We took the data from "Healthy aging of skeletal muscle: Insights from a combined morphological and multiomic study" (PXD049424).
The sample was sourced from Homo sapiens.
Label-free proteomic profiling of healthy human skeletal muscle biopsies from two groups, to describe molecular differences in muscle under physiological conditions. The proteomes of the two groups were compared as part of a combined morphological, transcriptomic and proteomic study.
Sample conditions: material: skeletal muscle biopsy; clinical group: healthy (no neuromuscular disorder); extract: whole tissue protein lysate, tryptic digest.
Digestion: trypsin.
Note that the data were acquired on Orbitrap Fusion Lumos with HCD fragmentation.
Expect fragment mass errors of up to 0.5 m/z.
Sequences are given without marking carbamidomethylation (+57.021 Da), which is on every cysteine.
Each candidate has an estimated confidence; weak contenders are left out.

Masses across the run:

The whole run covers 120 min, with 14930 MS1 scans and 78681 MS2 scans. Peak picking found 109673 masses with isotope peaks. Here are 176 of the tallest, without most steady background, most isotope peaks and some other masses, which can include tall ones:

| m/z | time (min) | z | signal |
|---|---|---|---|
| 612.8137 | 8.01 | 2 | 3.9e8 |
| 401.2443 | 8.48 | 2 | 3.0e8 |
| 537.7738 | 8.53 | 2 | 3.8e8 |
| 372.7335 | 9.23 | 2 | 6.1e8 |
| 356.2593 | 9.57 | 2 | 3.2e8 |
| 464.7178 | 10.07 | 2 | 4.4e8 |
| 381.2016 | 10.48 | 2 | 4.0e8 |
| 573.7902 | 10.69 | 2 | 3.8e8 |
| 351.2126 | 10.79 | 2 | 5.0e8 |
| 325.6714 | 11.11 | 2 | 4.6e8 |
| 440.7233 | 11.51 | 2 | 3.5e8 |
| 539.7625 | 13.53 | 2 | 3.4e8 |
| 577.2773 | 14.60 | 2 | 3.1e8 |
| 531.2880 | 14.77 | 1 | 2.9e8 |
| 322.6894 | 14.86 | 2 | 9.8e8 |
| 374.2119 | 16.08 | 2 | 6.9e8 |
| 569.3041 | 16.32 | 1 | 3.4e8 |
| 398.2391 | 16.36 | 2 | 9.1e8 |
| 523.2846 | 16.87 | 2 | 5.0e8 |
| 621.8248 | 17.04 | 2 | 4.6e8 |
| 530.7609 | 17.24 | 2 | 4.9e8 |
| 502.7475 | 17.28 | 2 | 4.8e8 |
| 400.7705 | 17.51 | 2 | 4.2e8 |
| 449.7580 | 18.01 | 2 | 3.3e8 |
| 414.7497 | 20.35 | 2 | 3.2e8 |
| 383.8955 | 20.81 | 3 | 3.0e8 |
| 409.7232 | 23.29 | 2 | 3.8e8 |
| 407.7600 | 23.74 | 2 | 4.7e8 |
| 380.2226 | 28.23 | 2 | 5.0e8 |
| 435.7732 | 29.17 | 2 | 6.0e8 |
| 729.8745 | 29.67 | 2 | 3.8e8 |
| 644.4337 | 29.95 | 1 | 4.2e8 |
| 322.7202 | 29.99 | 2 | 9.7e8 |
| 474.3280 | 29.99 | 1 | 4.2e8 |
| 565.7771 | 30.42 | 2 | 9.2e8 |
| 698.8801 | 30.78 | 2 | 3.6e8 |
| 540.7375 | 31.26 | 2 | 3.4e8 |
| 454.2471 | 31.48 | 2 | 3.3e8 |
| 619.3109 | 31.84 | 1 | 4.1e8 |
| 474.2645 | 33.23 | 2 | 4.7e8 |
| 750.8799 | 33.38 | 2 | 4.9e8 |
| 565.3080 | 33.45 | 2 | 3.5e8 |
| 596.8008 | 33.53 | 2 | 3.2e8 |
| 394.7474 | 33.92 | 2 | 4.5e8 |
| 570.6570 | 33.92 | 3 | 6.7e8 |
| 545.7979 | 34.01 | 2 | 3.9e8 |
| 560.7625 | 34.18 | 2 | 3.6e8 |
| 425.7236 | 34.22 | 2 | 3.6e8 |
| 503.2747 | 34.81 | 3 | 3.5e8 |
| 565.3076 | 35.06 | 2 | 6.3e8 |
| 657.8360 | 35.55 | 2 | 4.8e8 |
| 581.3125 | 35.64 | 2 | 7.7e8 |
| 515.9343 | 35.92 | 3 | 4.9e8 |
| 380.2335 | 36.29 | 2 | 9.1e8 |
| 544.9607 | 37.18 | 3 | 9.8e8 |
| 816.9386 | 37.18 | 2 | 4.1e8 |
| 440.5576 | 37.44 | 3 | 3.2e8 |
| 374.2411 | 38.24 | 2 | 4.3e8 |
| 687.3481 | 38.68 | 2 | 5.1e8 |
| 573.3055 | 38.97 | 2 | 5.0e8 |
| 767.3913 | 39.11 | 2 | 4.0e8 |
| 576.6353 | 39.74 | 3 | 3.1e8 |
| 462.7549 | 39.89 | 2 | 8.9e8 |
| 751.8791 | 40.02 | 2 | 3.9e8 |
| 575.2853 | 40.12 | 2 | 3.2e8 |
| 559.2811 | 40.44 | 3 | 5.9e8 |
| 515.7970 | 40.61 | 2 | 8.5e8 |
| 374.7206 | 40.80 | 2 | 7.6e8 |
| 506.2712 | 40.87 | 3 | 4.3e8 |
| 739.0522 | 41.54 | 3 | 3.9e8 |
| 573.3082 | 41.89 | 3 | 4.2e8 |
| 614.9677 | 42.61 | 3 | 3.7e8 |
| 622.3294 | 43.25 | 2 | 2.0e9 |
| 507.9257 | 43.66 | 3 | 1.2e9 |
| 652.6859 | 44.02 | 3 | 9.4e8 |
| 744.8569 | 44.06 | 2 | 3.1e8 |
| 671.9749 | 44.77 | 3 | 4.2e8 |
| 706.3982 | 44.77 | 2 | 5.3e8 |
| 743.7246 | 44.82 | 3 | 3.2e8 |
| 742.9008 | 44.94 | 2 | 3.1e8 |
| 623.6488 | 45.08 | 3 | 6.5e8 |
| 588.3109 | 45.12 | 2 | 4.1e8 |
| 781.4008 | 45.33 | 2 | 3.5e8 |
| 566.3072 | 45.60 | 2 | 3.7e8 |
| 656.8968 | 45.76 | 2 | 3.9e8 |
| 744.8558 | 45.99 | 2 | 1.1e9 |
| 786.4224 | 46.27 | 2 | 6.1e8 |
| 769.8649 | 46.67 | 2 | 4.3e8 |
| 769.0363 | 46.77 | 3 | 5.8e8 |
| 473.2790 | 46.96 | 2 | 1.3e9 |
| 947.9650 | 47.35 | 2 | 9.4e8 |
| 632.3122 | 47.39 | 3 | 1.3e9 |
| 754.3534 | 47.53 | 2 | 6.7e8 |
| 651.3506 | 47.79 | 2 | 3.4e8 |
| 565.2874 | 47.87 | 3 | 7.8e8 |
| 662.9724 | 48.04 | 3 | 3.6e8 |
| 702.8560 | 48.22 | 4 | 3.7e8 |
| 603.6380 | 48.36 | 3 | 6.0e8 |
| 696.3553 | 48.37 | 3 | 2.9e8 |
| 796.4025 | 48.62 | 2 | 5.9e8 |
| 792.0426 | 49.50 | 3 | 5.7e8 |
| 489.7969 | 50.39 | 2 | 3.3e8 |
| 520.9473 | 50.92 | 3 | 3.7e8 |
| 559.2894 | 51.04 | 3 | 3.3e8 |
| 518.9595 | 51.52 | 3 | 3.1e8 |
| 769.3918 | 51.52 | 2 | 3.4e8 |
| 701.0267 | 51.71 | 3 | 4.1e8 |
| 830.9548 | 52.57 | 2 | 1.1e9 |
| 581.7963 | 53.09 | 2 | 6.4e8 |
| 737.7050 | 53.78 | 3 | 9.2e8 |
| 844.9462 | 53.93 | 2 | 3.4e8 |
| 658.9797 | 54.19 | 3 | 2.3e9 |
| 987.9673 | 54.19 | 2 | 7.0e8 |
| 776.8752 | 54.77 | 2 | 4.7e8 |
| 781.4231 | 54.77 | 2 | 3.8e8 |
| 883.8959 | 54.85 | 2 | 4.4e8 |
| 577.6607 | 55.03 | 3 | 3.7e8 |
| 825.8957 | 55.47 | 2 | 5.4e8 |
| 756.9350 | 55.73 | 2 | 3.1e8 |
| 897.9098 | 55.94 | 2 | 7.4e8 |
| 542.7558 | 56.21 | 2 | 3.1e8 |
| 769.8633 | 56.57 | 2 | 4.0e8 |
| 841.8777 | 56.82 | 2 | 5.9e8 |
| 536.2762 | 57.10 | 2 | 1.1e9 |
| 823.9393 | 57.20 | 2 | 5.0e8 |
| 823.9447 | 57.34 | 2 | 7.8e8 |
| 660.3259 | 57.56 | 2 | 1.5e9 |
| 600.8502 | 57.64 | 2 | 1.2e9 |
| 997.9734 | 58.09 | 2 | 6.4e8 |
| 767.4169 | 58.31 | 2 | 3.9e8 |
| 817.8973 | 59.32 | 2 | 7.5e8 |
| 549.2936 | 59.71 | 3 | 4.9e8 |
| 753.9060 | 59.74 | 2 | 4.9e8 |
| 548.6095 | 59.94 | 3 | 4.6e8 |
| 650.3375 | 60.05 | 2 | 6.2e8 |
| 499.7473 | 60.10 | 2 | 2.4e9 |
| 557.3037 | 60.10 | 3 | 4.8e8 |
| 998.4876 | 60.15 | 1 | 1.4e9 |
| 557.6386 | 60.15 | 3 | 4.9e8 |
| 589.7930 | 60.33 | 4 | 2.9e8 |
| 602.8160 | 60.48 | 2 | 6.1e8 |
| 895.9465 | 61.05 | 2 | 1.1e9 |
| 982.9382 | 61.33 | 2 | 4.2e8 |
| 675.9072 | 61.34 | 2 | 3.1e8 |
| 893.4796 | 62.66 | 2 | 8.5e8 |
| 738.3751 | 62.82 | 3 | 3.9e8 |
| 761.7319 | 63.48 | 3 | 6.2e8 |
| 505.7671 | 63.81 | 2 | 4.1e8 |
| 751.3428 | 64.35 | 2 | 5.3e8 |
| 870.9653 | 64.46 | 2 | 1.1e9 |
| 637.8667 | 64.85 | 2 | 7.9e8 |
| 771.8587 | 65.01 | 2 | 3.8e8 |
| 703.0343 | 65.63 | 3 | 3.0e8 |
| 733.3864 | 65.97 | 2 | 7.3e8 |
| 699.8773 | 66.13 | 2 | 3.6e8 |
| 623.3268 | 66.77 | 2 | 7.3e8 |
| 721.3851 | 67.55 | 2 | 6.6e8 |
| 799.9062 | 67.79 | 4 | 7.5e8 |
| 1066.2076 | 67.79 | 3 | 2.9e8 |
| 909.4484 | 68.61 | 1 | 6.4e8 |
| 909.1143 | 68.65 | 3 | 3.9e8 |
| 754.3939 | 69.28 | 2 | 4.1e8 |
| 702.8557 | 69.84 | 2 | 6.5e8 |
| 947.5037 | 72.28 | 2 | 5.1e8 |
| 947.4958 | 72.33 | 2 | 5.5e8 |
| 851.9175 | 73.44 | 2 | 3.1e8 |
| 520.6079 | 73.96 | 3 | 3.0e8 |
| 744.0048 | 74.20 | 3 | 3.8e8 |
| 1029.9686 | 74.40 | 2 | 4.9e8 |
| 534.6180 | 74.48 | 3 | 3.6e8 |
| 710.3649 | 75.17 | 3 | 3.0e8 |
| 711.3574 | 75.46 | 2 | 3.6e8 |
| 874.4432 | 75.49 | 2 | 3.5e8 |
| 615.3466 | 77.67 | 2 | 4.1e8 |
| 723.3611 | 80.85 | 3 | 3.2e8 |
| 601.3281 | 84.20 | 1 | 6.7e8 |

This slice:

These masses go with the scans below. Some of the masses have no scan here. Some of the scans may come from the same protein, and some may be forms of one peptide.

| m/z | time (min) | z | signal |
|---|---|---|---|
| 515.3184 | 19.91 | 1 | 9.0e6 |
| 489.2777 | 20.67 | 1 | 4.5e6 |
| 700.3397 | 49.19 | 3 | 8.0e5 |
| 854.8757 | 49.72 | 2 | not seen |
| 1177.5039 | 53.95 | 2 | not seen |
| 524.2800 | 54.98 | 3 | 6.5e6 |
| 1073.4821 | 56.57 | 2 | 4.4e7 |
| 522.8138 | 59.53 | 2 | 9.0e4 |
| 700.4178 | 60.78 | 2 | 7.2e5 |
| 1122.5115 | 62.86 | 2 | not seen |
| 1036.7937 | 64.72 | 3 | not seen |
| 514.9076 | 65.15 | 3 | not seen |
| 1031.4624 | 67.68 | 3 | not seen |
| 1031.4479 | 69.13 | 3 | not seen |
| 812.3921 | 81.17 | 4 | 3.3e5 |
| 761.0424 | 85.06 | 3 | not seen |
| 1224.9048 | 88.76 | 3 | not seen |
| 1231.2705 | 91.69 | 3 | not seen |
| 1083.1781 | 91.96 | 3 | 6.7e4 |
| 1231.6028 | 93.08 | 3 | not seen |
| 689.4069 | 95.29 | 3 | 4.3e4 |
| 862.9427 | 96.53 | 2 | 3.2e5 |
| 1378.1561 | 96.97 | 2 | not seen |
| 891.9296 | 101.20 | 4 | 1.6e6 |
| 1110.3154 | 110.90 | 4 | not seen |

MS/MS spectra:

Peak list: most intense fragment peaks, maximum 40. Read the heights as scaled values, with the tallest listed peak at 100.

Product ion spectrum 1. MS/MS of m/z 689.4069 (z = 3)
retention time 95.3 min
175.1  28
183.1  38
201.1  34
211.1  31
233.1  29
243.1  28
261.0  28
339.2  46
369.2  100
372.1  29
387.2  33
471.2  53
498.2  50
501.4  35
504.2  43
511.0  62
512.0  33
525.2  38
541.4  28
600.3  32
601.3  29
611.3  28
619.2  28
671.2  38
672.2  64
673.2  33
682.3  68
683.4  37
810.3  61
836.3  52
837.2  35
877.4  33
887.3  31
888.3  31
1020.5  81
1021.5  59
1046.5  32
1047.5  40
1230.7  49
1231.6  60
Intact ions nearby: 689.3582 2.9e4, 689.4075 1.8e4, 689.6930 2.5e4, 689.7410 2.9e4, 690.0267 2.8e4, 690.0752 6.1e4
Fragment matches: 369.2 y3, 1020.5 y9, 682.3 y6, 511.0 y9 2+, 810.3 y7, 1021.5 y9 13C, 836.3 b9, 498.2 y4, 1230.7 y11, 683.4 y6 13C, 837.2 b9 13C, 1046.5 b11, 175.1 y1, 243.1 b2, 611.3 y5
Candidates:
1. LEGVLGPAVPLPLQALEPPR 99%
Source protein: PGC-1 and ERR-induced regulator in muscle protein 1 (PERM1, Q5SV97)

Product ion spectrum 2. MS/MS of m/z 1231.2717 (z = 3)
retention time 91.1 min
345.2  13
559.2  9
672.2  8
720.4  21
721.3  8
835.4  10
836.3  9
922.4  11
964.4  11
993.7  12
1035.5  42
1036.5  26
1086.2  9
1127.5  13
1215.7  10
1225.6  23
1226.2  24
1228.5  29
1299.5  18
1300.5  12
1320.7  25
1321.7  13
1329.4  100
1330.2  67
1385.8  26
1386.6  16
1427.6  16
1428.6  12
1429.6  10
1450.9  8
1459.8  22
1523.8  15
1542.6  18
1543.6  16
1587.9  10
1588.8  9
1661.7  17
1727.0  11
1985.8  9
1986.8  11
Fragment matches: 1329.4 y23 2+, 1035.5 b8, 1228.5 y10, 1036.5 b8 13C, 1385.8 y24 2+, 1225.6 prec-H2O 3+, 720.4 y6, 1542.6 y13, 1299.5 y11, 1661.7 y28 2+, 1543.6 y13 13C, 1427.6 y12, 1127.5 y9, 345.2 y3, 993.7 y17 2+, 1428.6 y12 13C, 1300.5 y11 13C, 964.4 y8, 1986.8 y17 13C, 922.4 b7, 1587.9 y27 2+, 835.4 y7, 1985.8 y17, 721.3 y6 13C
Candidates:
1. KIEFEQFLPMMQAISNNKDQATYEDFVEGLR 90%
Source protein: Myosin light chain 1/3, skeletal muscle isoform (MYL1, P05976)

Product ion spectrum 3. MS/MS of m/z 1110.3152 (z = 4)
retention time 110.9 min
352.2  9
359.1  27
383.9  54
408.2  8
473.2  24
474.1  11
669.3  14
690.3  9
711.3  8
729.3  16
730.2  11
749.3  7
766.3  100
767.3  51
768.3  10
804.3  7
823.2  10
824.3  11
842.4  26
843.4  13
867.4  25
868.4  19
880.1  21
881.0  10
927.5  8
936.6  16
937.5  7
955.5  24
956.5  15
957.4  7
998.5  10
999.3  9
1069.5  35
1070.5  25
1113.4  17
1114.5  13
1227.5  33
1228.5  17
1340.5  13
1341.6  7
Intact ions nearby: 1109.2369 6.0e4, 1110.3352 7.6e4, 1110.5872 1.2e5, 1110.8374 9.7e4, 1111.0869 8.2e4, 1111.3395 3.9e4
Fragment matches: 766.3 y7, 383.9 y7 2+, 767.3 y7 13C, 1069.5 b9, 1227.5 y11, 359.1 y3, 842.4 b7, 1070.5 b9 13C, 867.4 y8, 473.2 y4, 955.5 b8, 880.1 b15 2+, 1113.4 y10, 1228.5 y11 13C, 936.6 b16 2+, 729.3 b6, 956.5 b8 13C, 669.3 y6, 1114.5 y10 13C, 843.4 b7 13C, 1340.5 y12, 998.5 y9, 352.2 b3, 999.3 y9 13C, 711.3 b6-H2O, 927.5 a8 or b16-H2O 2+, 1341.6 y12 13C, 749.3 y7-NH3
Candidates:
1. THLYTLILNPDNSFEILVDQSVVNSGNLLNDMTPPVNPSR at M+1 40%
2. THLYTLILNPDNSFEILVDQSVVNSGNLLN[Deamidated]DMTPPVNPSR 20%
3. THLYTLILNPDNSFEILVDQSVVN[Deamidated]SGNLLNDMTPPVNPSR 5%
4. THLYTLILNPDNSFEILVDQSVVNSGN[Deamidated]LLNDMTPPVNPSR 5%
5. another sequence or form 30%
Source protein: Calnexin (CANX, P27824), if the peptide is right

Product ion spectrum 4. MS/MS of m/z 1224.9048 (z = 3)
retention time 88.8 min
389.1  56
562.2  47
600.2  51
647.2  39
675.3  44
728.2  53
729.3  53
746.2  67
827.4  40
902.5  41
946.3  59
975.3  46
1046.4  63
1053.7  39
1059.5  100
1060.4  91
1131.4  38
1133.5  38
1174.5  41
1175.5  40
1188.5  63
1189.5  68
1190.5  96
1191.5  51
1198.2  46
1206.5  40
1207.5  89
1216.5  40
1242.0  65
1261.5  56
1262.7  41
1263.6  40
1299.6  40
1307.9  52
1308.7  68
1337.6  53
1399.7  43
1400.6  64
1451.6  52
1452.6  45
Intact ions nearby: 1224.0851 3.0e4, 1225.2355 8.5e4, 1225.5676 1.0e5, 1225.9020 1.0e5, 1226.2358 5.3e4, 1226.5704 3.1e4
Fragment matches: 1059.5 b9, 1190.5 b10, 746.2 b6, 1242.0 y22 2+, 946.3 b8 or b17 2+, 389.1 b3, 1261.5 b11, 729.3 b6-NH3, 1337.6 y11, 728.2 y6, 1451.6 y12, 1307.9 y23 2+, 600.2 y5, 1191.5 b10 13C, 975.3 b18 2+, 1452.6 y12 13C, 1399.7 y25 2+, 1262.7 b11 13C, 1174.5 y10, 827.4 y7, 1206.5 y21 2+, 647.2 b5
Candidates:
1. MKEEEVEALMAGQEDSNGCINYEAFVKHIMSI 90%
Source protein: Myosin light chain 1/3, skeletal muscle isoform (MYL1, P05976)

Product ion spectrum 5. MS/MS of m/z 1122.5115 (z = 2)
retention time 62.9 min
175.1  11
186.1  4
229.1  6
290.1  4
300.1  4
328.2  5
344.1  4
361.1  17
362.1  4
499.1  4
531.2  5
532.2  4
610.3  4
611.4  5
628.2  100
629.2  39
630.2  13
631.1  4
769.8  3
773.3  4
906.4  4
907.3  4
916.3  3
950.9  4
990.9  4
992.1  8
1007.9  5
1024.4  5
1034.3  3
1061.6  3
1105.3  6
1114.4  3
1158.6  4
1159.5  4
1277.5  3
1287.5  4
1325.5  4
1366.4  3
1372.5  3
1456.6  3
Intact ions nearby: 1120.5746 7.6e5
Fragment matches: 628.2 b6, 629.2 b6 13C, 361.1 y2, 175.1 y1, 229.1 b2, 1007.9 y17 2+, 344.1 y2-NH3, 610.3 b6-H2O, 362.1 y2 13C, 950.9 y16 2+
Candidates:
1. EVNAVDSEHEKNVMNDAWR at M+1 70%
2. another sequence or form 30%
Source protein: Insulin-degrading enzyme (IDE, P14735), if the peptide is right

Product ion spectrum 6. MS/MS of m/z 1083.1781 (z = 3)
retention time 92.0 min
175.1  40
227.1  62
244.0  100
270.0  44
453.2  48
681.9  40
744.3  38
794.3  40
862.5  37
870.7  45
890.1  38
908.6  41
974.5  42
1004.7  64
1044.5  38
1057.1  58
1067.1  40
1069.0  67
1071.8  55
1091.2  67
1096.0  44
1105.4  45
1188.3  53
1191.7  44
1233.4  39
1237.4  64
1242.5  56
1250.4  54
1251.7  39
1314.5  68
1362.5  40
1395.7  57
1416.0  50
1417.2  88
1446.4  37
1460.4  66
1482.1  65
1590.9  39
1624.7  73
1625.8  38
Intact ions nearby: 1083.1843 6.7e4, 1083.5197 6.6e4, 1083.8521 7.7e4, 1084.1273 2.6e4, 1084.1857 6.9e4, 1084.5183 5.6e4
Fragment matches: none made
Candidates: unassigned

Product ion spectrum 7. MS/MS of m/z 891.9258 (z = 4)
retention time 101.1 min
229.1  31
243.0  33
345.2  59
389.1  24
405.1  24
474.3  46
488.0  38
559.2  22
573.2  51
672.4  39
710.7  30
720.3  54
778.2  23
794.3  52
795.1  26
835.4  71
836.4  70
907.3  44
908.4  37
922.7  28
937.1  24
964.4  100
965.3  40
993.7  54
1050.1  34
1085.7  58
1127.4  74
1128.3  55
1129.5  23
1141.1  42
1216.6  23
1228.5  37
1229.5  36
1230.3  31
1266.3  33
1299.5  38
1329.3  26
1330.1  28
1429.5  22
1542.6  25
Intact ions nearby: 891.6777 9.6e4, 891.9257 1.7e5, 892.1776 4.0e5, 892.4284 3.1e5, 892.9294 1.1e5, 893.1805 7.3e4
Fragment matches: 964.4 y8, 1127.4 y9, 835.4 y7, 345.2 y3, 1085.7 y19 2+, 1128.3 y9 13C, 993.7 y17 2+, 720.3 y6, 794.3 b6, 573.2 y5, 474.3 y4, 907.3 b7, 965.3 y8 13C, 1299.5 y11, 1228.5 y10, 1050.1 y18 2+, 243.0 b2, 1266.3 b10, 1329.3 y23 2+, 1542.6 y13
Candidates:
1. IEFEQFLPMMQAISNNKDQATYEDFVEGLR at M+1 70%
2. IEFEQ[Deamidated]FLPMMQAISNNKDQATYEDFVEGLR 10%
3. another sequence or form 20%
Source protein: Myosin light chain 1/3, skeletal muscle isoform (MYL1, P05976), if the peptide is right

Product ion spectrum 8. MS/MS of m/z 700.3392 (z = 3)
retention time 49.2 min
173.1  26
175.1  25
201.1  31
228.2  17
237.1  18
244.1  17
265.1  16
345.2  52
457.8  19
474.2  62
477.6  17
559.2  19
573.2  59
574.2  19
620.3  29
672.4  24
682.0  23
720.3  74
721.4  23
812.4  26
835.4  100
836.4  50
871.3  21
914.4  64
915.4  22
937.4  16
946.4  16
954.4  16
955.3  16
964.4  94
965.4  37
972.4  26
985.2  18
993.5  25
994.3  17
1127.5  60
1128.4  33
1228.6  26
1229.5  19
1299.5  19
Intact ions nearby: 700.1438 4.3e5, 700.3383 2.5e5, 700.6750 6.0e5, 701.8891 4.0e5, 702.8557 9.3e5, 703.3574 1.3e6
Against scan 2, this peptide measures about 1592.80 Da lighter. The peaks in common include scan 2's y3, y6, y7, y8, y9, y10, y11 and y17 2+.
Fragment matches: 835.4 y7, 964.4 y8, 720.3 y6, 474.2 y4, 1127.5 y9, 573.2 y5, 345.2 y3, 836.4 y7 13C, 965.4 y8 13C, 1128.4 y9 13C, 201.1 b2, 1228.6 y10, 173.1 a2 or y3 2+, 972.4 b9, 993.5 y17 2+, 175.1 y1, 672.4 b6, 721.4 y6 13C, 871.3 b8, 1229.5 y10 13C, 574.2 y5 13C, 559.2 b10-H2O 2+, 1299.5 y11, 477.6 b9-H2O 2+, 946.4 y8-H2O
Candidates:
1. ISNNKDQATYEDFVEGLR 99%
Source protein: Myosin light chain 1/3, skeletal muscle isoform (MYL1, P05976)

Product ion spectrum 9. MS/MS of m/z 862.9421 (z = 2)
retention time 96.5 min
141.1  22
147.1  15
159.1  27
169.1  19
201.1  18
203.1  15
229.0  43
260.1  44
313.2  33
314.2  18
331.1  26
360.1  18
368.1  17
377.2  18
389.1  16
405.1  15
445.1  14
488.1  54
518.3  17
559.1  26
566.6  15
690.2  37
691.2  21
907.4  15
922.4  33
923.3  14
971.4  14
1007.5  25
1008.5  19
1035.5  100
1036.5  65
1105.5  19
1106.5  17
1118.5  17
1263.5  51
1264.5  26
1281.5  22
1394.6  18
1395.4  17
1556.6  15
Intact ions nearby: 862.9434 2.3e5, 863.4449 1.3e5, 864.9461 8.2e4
Fragment matches: 1035.5 b8, 1036.5 b8 13C, 1263.5 b10, 690.2 y6, 922.4 b7, 313.2 y3-H2O, 1264.5 b10 13C, 331.1 y3, 1007.5 a8, 691.2 y6 13C, 1394.6 b11, 1395.4 b11 13C, 518.3 b4, 203.1 y2, 566.6 b9 2+, 923.3 b7 13C, 445.1 y4-NH3
Candidates:
1. KIEFEQFLPMMQAI 99%
Source protein: Myosin light chain 1/3, skeletal muscle isoform (MYL1, P05976)

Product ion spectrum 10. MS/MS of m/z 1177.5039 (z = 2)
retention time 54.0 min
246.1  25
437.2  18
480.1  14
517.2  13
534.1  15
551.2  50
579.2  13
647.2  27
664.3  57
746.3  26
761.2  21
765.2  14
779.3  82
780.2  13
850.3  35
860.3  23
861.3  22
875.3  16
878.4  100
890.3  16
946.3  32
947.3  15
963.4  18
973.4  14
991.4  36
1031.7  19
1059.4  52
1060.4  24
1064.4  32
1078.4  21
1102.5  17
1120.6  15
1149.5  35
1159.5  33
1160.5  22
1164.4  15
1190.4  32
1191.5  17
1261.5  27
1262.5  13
Against scan 4, the neutral mass is about 1318.70 Da lighter. Shared peaks include scan 4's b5, b6, b9, b10 and b11.
Fragment matches: 779.3 y7, 664.3 y6, 1059.4 b9, 946.3 b8, 1190.4 b10, 647.2 b5, 1261.5 b11, 746.3 b6, 246.1 y2, 1060.4 b9 13C, 761.2 y7-H2O, 1191.5 b10 13C, 890.3 y8-H2O, 875.3 b7, 947.3 b8 13C, 1164.4 y11, 1262.5 b11 13C, 780.2 y7 13C
Candidates:
1. MKEEEVEALMAGQEDSNGCIN 99%
Source protein: Myosin light chain 1/3, skeletal muscle isoform (MYL1, P05976)

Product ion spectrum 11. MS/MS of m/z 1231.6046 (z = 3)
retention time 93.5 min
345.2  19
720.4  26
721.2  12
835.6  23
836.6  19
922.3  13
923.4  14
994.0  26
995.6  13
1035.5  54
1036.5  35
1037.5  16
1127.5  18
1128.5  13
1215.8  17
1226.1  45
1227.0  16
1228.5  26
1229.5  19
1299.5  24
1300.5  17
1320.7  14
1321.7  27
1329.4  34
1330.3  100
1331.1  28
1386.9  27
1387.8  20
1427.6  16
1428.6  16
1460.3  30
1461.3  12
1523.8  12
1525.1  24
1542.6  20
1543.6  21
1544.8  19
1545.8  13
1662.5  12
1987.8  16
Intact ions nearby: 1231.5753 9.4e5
Fragment matches: 1035.5 b8, 1036.5 b8 13C, 1329.4 y23 2+, 1228.5 y10, 720.4 y6, 994.0 y17 2+, 1299.5 y11, 1543.6 y13, 1544.8 y13 13C, 345.2 y3, 1229.5 y10 13C, 1127.5 y9, 1300.5 y11 13C, 1215.8 y21 2+, 1428.6 y12, 1320.7 y23-H2O 2+, 1128.5 y9 13C, 922.3 b7, 721.2 y6 13C, 1523.8 y26 2+
Candidates:
1. KIEFEQFLPMMQAISNNKDQ[Deamidated]ATYEDFVEGLR 40%
2. KIEFEQFLPMMQAISN[Deamidated]NKDQATYEDFVEGLR 15%
3. KIEFEQFLPMMQAISNN[Deamidated]KDQATYEDFVEGLR 15%
4. another sequence or form 30%
Too few site-determining ions to place the modification firmly.
Source protein: Myosin light chain 1/3, skeletal muscle isoform (MYL1, P05976), if the peptide is right

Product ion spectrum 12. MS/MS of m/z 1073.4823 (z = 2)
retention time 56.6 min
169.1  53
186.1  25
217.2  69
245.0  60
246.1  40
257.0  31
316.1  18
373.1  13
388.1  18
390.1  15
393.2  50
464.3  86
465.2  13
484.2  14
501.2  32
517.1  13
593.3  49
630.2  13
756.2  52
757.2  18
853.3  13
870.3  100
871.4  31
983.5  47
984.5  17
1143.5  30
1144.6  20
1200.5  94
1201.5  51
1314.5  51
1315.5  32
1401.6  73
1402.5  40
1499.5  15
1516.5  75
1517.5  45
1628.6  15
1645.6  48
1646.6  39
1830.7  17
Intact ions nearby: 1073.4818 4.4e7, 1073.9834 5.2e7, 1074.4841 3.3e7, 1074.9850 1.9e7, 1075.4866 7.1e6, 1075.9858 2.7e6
Fragment matches: 870.3 y7, 1200.5 y10, 464.3 y4, 1516.5 y13, 1401.6 y12, 217.2 a2, 245.0 b2, 756.2 y6, 1314.5 y11, 1201.5 y10 13C, 393.2 y3, 593.3 y5, 1645.6 y14, 983.5 y8, 1517.5 y13 13C, 1402.5 y12 13C, 1646.6 y14 13C, 501.2 b5, 1315.5 y11 13C, 871.4 y7 13C, 1143.5 y9, 1144.6 y9 13C, 316.1 b3, 757.2 y6 13C, 1830.7 y16, 984.5 y8 13C, 1628.6 y14-NH3, 1499.5 y13-NH3, 484.2 b5-NH3, 465.2 y4 13C, 630.2 b6, 853.3 y7-NH3, 373.1 b4
Candidates:
1. LMAGQEDSNGCINYEAFVK 99%
Source protein: Myosin light chain 1/3, skeletal muscle isoform (MYL1, P05976) (or a close relative)

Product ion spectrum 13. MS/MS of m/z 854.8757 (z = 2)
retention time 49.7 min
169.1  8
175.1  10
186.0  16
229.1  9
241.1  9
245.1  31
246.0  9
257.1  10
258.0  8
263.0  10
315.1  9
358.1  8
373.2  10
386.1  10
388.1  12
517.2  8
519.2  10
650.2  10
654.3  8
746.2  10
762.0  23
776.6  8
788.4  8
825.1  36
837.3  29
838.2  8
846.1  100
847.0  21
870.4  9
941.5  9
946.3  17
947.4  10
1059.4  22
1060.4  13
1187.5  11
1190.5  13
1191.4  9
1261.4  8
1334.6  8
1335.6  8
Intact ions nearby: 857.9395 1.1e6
Compared with scan 10, the neutral mass is about 645.26 Da lighter. Shared peaks include that scan's b9, b10 and b11. Moved by the same mass: that scan's y11 to 519.2 (y5 here).
Fragment matches: 846.1 prec-H2O 2+, 245.1 y2-H2O, 1059.4 b9, 946.3 b8 or y9-NH3, 1060.4 b9 13C, 1190.5 b10, 746.2 b6 or y7-NH3, 519.2 y5, 650.2 y6, 263.0 y2, 1191.4 y11, 1261.4 b11, 788.4 b14 2+
Candidates:
1. MKEEEVEALMAGQED 99%
Source protein: Myosin light chain 1/3, skeletal muscle isoform (MYL1, P05976)

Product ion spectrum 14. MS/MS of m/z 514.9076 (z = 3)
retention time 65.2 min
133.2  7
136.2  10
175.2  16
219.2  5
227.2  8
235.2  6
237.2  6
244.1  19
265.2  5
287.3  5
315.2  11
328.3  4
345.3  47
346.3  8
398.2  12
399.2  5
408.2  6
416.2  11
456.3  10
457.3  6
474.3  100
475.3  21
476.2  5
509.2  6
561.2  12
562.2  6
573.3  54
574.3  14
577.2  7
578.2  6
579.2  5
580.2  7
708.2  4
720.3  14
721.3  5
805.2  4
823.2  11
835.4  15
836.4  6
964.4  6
Relative to scan 8, the neutral mass is about 556.29 Da lighter. Shared peaks include that scan's y1, y3, y4, y5, y6, y7 and y8. Shifted by that mass: scan 8's b8 to 315.2 (b3 here), b9 to 416.2 (b4 here).
Fragment matches: 474.3 y4, 573.3 y5, 345.3 y3, 475.3 y4 13C, 244.1 b2, 175.2 y1, 835.4 y7, 574.3 y5 13C, 720.3 y6, 398.2 b4-H2O, 561.2 b5-H2O, 416.2 b4, 315.2 b3, 823.2 b7, 456.3 y4-H2O, 136.2 imm Y, 227.2 b2-NH3, 509.2 prec-H2O 3+, 836.4 y7 13C, 964.4 y8, 721.3 y6 13C, 805.2 b7-H2O, 328.3 y3-NH3, 708.2 b6
Candidates:
1. DQATYEDFVEGLR 99%
Source protein: Myosin light chain 1/3, skeletal muscle isoform (MYL1, P05976)

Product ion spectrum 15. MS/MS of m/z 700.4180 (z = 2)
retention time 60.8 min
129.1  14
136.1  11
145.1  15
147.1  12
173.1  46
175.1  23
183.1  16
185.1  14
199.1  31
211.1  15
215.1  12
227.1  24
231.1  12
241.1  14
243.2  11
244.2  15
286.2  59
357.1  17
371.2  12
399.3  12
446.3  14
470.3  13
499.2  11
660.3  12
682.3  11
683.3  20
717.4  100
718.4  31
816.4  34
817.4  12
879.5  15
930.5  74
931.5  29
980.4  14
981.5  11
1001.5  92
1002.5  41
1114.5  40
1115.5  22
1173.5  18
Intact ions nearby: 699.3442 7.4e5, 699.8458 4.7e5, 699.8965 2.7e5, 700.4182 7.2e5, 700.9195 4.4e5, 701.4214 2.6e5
Fragment matches: 717.4 y7, 1001.5 y10, 930.5 y9, 286.2 b3, 173.1 b2, 1002.5 y10 13C, 1114.5 y11, 816.4 y8, 718.4 y7 13C, 931.5 y9 13C, 175.1 y1, 1115.5 y11 13C, 683.3 b7, 145.1 a2, 446.3 y4, 470.3 b5, 399.3 b4, 817.4 y8 13C, 660.3 y6, 371.2 a4
Candidates:
1. TALLANVGTISAIR 99%
Source protein: PGC-1 and ERR-induced regulator in muscle protein 1 (PERM1, Q5SV97)

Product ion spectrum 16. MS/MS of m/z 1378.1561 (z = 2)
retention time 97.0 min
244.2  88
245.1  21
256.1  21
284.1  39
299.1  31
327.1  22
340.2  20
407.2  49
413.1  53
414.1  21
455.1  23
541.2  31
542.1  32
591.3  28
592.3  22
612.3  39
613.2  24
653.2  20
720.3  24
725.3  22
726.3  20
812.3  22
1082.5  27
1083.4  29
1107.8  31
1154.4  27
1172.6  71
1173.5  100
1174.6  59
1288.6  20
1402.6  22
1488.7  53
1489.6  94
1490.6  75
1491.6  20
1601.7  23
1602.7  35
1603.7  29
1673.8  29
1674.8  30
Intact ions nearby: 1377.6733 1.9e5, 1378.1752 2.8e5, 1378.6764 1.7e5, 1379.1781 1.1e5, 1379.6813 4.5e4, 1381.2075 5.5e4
Fragment matches: 1489.6 y13, 244.2 y2, 1490.6 y13 13C, 1172.6 y10, 407.2 y3, 1602.7 y14, 542.1 b4, 299.1 a2, 1107.8 y19 2+, 1674.8 y15 13C, 1673.8 y15, 1603.7 y14 13C, 591.3 y5, 1082.5 b8, 720.3 y6, 455.1 b3, 327.1 b2, 1402.6 y12
Candidates:
1. YYQSPWEQAISN[Deamidated]DPELLEALYPK 50%
2. YYQSPWEQ[Deamidated]AISNDPELLEALYPK 20%
3. another sequence or form 30%
Too few site-determining ions to place the modification firmly.
Source protein: Myozenin-2 (MYOZ2, Q9NPC6), if the peptide is right

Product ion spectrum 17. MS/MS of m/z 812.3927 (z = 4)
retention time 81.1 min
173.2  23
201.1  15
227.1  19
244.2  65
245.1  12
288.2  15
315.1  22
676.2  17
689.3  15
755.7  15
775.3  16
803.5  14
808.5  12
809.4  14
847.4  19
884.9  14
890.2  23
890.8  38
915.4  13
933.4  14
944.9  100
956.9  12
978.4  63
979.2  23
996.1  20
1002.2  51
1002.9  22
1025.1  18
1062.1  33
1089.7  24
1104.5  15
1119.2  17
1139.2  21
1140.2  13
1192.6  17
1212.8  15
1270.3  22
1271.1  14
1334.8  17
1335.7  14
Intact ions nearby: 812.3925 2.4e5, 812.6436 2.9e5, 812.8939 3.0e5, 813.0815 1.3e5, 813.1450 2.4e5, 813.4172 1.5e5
Fragment matches: 944.9 y25 3+, 244.2 b2, 978.4 y26 3+, 1002.2 y27 3+, 1089.7 y20 2+, 890.2 y24 3+, 315.1 b3, 1270.3 y23 2+, 1139.2 y21 2+, 847.4 y23 3+, 227.1 b2-NH3, 1025.1 y19 2+ or b28 3+, 1334.8 y24 2+, 676.2 y6, 775.3 y7, 288.2 y2, 1104.5 y11, 1212.8 y22 2+, 933.4 y9, 803.5 b14-H2O 2+ or y15-H2O 2+, 915.4 y9-H2O
Candidates:
1. DQATYEDFVEGLRVFDKEGNGTVMGAELR 99%
Source protein: Myosin light chain 1/3, skeletal muscle isoform (MYL1, P05976)

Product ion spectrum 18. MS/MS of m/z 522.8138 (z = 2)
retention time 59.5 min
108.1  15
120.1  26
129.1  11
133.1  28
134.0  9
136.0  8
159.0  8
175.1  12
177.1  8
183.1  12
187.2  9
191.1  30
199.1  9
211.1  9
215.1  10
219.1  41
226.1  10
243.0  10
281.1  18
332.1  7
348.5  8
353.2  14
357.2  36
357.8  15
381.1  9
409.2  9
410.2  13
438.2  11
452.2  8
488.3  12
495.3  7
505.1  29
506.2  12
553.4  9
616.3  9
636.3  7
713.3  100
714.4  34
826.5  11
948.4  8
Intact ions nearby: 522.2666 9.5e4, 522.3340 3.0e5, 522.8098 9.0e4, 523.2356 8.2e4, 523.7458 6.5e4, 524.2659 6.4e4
Fragment matches: 713.3 y6, 219.1 b2, 357.2 y6 2+ or y3-H2O, 714.4 y6 13C, 191.1 a2, 120.1 imm F, 175.1 y1, 488.3 y4, 826.5 y7, 616.3 y5, 332.1 b3
Candidates:
1. AFIPQLLSR 99%
Source protein: Insulin-degrading enzyme (IDE, P14735)

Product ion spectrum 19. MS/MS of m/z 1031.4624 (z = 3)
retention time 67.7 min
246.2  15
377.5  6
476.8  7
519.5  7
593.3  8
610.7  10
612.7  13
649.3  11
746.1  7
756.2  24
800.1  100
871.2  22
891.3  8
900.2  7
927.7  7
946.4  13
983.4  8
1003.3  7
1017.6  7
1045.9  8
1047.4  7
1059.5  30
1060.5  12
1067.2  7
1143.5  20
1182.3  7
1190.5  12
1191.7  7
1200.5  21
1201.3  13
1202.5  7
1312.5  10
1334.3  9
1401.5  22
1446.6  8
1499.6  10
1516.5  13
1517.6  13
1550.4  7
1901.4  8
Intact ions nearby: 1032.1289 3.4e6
Fragment matches: 1059.5 b9, 756.2 y6, 1401.5 y12, 1200.5 y10, 1143.5 y9, 246.2 y2, 1516.5 y13, 1201.3 y10 13C, 1517.6 y13 13C, 946.4 b17 2+ or b8, 1060.5 b9 13C, 1190.5 b10, 1499.6 y13-NH3, 1045.9 b19-H2O 2+, 1446.6 b13, 983.4 y8, 593.3 y5, 746.1 b6
Candidates:
1. MKEEEVEALMAGQEDSNGCINYEAFVK at M+1 85%
2. another sequence or form 15%
Source protein: Myosin light chain 1/3, skeletal muscle isoform (MYL1, P05976)

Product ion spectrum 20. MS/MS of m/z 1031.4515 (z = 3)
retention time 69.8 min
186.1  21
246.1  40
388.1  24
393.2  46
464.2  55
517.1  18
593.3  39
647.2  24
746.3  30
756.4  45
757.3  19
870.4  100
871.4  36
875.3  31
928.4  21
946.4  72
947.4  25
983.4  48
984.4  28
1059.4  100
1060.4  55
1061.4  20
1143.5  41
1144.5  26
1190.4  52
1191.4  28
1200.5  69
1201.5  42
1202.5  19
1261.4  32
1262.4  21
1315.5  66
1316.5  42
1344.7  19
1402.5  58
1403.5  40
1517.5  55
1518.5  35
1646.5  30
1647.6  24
Compared with scan 4, this peptide measures about 580.36 Da lighter. Recurring here: scan 4's b5, b6, b9, b10 and b11.
Fragment matches: 1059.4 b9, 870.4 y7, 946.4 b8, 1200.5 y10, 1315.5 y11, 1402.5 y12, 464.2 y4, 1517.5 y13, 1060.4 b9 13C, 1190.4 b10, 983.4 y8, 393.2 y3, 756.4 y6, 1316.5 y11 13C, 1201.5 y10 13C, 1143.5 y9, 246.1 y2, 1403.5 y12 13C, 593.3 y5, 871.4 y7 13C, 1518.5 y13 13C, 1261.4 b11, 875.3 b7, 746.3 b6, 1646.5 y14, 984.4 y8 13C, 1191.4 b10 13C, 1144.5 y9 13C, 947.4 b8 13C, 1647.6 y14 13C, 647.2 b5, 186.1 b3-H2O 2+, 928.4 b8-H2O, 1262.4 b11 13C, 757.3 y6 13C
Candidates:
1. MKEEEVEALMAGQEDSN[Deamidated]GCINYEAFVK 60%
2. MKEEEVEALMAGQEDSNGCIN[Deamidated]YEAFVK 35%
Too few site-determining ions to place the modification firmly.
Source protein: Myosin light chain 1/3, skeletal muscle isoform (MYL1, P05976)

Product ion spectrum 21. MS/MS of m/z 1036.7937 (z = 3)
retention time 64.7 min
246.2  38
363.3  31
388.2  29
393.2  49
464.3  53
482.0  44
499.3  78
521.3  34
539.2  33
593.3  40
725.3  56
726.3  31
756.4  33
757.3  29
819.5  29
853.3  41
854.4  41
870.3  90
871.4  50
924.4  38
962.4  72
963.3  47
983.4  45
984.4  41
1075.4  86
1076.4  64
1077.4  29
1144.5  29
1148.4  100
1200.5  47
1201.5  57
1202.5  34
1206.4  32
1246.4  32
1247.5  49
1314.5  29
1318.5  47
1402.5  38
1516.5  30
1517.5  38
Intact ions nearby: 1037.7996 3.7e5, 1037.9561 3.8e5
Fragment matches: 870.3 y7, 1075.4 b9, 962.4 b8, 1076.4 b9 13C, 464.3 y4, 871.4 y7 13C, 393.2 y3, 1200.5 y10, 963.3 b8 13C, 983.4 y8, 482.0 b8 2+, 593.3 y5, 246.2 y2, 756.4 y6, 1206.4 b10, 1516.5 y13, 388.2 b3-NH3, 1314.5 y11
Candidates:
1. M[Oxidation]KEEEVEALMAGQEDSNGCINYEAFVK at M+1 50%
2. M[Oxidation]KEEEVEALMAGQEDSN[Deamidated]GCINYEAFVK 15%
3. M[Oxidation]KEEEVEALMAGQEDSNGCIN[Deamidated]YEAFVK 10%
4. another sequence or form 25%
Source protein: Myosin light chain 1/3, skeletal muscle isoform (MYL1, P05976), if the peptide is right

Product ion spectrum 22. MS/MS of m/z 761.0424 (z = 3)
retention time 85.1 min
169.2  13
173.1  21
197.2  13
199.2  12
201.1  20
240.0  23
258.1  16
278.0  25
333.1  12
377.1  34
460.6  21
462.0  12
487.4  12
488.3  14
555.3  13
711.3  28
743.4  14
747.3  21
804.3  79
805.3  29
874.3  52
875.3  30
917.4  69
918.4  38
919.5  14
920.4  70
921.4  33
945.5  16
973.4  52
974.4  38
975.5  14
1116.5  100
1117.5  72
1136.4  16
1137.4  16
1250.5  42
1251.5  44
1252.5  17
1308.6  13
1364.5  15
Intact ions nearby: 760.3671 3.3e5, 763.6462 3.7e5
Fragment matches: 804.3 y8, 917.4 y9, 874.3 b6, 973.4 b7, 1251.5 b9, 974.4 b7 13C, 918.4 y9 13C, 875.3 b6 13C, 805.3 y8 13C, 711.3 b5, 747.3 y7, 1252.5 b9 13C, 1136.4 b8, 945.5 a7, 1364.5 b10, 1308.6 y12, 487.4 b7 2+, 462.0 y4, 333.1 y3
Candidates:
1. RFFPYYVYN[Deamidated]IIGGLDEEGK 95%
Source protein: Proteasome subunit beta type-1 (PSMB1, P20618)

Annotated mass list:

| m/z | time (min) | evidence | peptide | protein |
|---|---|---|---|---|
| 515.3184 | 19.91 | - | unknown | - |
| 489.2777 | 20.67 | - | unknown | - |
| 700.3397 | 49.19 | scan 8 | ISNNKDQATYEDFVEGLR | MYL1 |
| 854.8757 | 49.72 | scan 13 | MKEEEVEALMAGQED | MYL1 |
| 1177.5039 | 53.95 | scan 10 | MKEEEVEALMAGQEDSNGCIN | MYL1 |
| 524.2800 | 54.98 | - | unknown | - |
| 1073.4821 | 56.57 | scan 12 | LMAGQEDSNGCINYEAFVK | MYL1 (or a close relative) |
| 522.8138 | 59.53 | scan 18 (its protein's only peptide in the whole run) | AFIPQLLSR | IDE (rests on one peptide) |
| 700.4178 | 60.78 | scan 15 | TALLANVGTISAIR | PERM1 |
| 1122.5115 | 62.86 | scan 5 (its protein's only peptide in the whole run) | EVNAVDSEHEKNVMNDAWR at M+1 (uncertain) | IDE, if the peptide is right (rests on one peptide) |
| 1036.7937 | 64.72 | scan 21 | M[Oxidation]KEEEVEALMAGQEDSNGCINYEAFVK at M+1 (uncertain) | MYL1, if the peptide is right |
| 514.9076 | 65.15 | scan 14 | DQATYEDFVEGLR | MYL1 |
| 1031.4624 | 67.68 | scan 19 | MKEEEVEALMAGQEDSNGCINYEAFVK at M+1 | MYL1 |
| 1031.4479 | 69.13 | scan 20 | MKEEEVEALMAGQEDSN[Deamidated]GCINYEAFVK (site uncertain) | MYL1 |
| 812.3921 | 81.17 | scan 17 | DQATYEDFVEGLRVFDKEGNGTVMGAELR | MYL1 |
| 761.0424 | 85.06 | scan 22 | RFFPYYVYN[Deamidated]IIGGLDEEGK | PSMB1 |
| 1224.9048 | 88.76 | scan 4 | MKEEEVEALMAGQEDSNGCINYEAFVKHIMSI | MYL1 |
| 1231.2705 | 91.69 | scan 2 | KIEFEQFLPMMQAISNNKDQATYEDFVEGLR | MYL1 |
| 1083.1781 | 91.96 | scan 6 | unknown | - |
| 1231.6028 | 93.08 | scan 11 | KIEFEQFLPMMQAISNNKDQ[Deamidated]ATYEDFVEGLR (only a guess) | MYL1, if the peptide is right |
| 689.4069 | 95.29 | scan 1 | LEGVLGPAVPLPLQALEPPR | PERM1 |
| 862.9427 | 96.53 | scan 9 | KIEFEQFLPMMQAI | MYL1 |
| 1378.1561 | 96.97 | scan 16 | YYQSPWEQAISN[Deamidated]DPELLEALYPK (only a guess) | MYOZ2, if the peptide is right |
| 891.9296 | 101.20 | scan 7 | IEFEQFLPMMQAISNNKDQATYEDFVEGLR at M+1 (uncertain) | MYL1, if the peptide is right |
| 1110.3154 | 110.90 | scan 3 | THLYTLILNPDNSFEILVDQSVVNSGNLLNDMTPPVNPSR at M+1 (only a guess) | CANX, if the peptide is right |

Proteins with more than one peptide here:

- Scans 1 and 15: 2 peptides of PGC-1 and ERR-induced regulator in muscle protein 1 (PERM1, Q5SV97). These scans cover residues 670-689 and 758-771 of its 790 residues.
- Scans 2, 4, 8, 9, 10, 12, 13, 14, 17, 19 and 20: 10 peptides of Myosin light chain 1/3, skeletal muscle isoform (MYL1, P05976). These scans cover residues 107-153 and 163-194 of its 194 residues. 1 of the peptides could also come from a close relative. Scans 7, 11 and 21 may belong here too.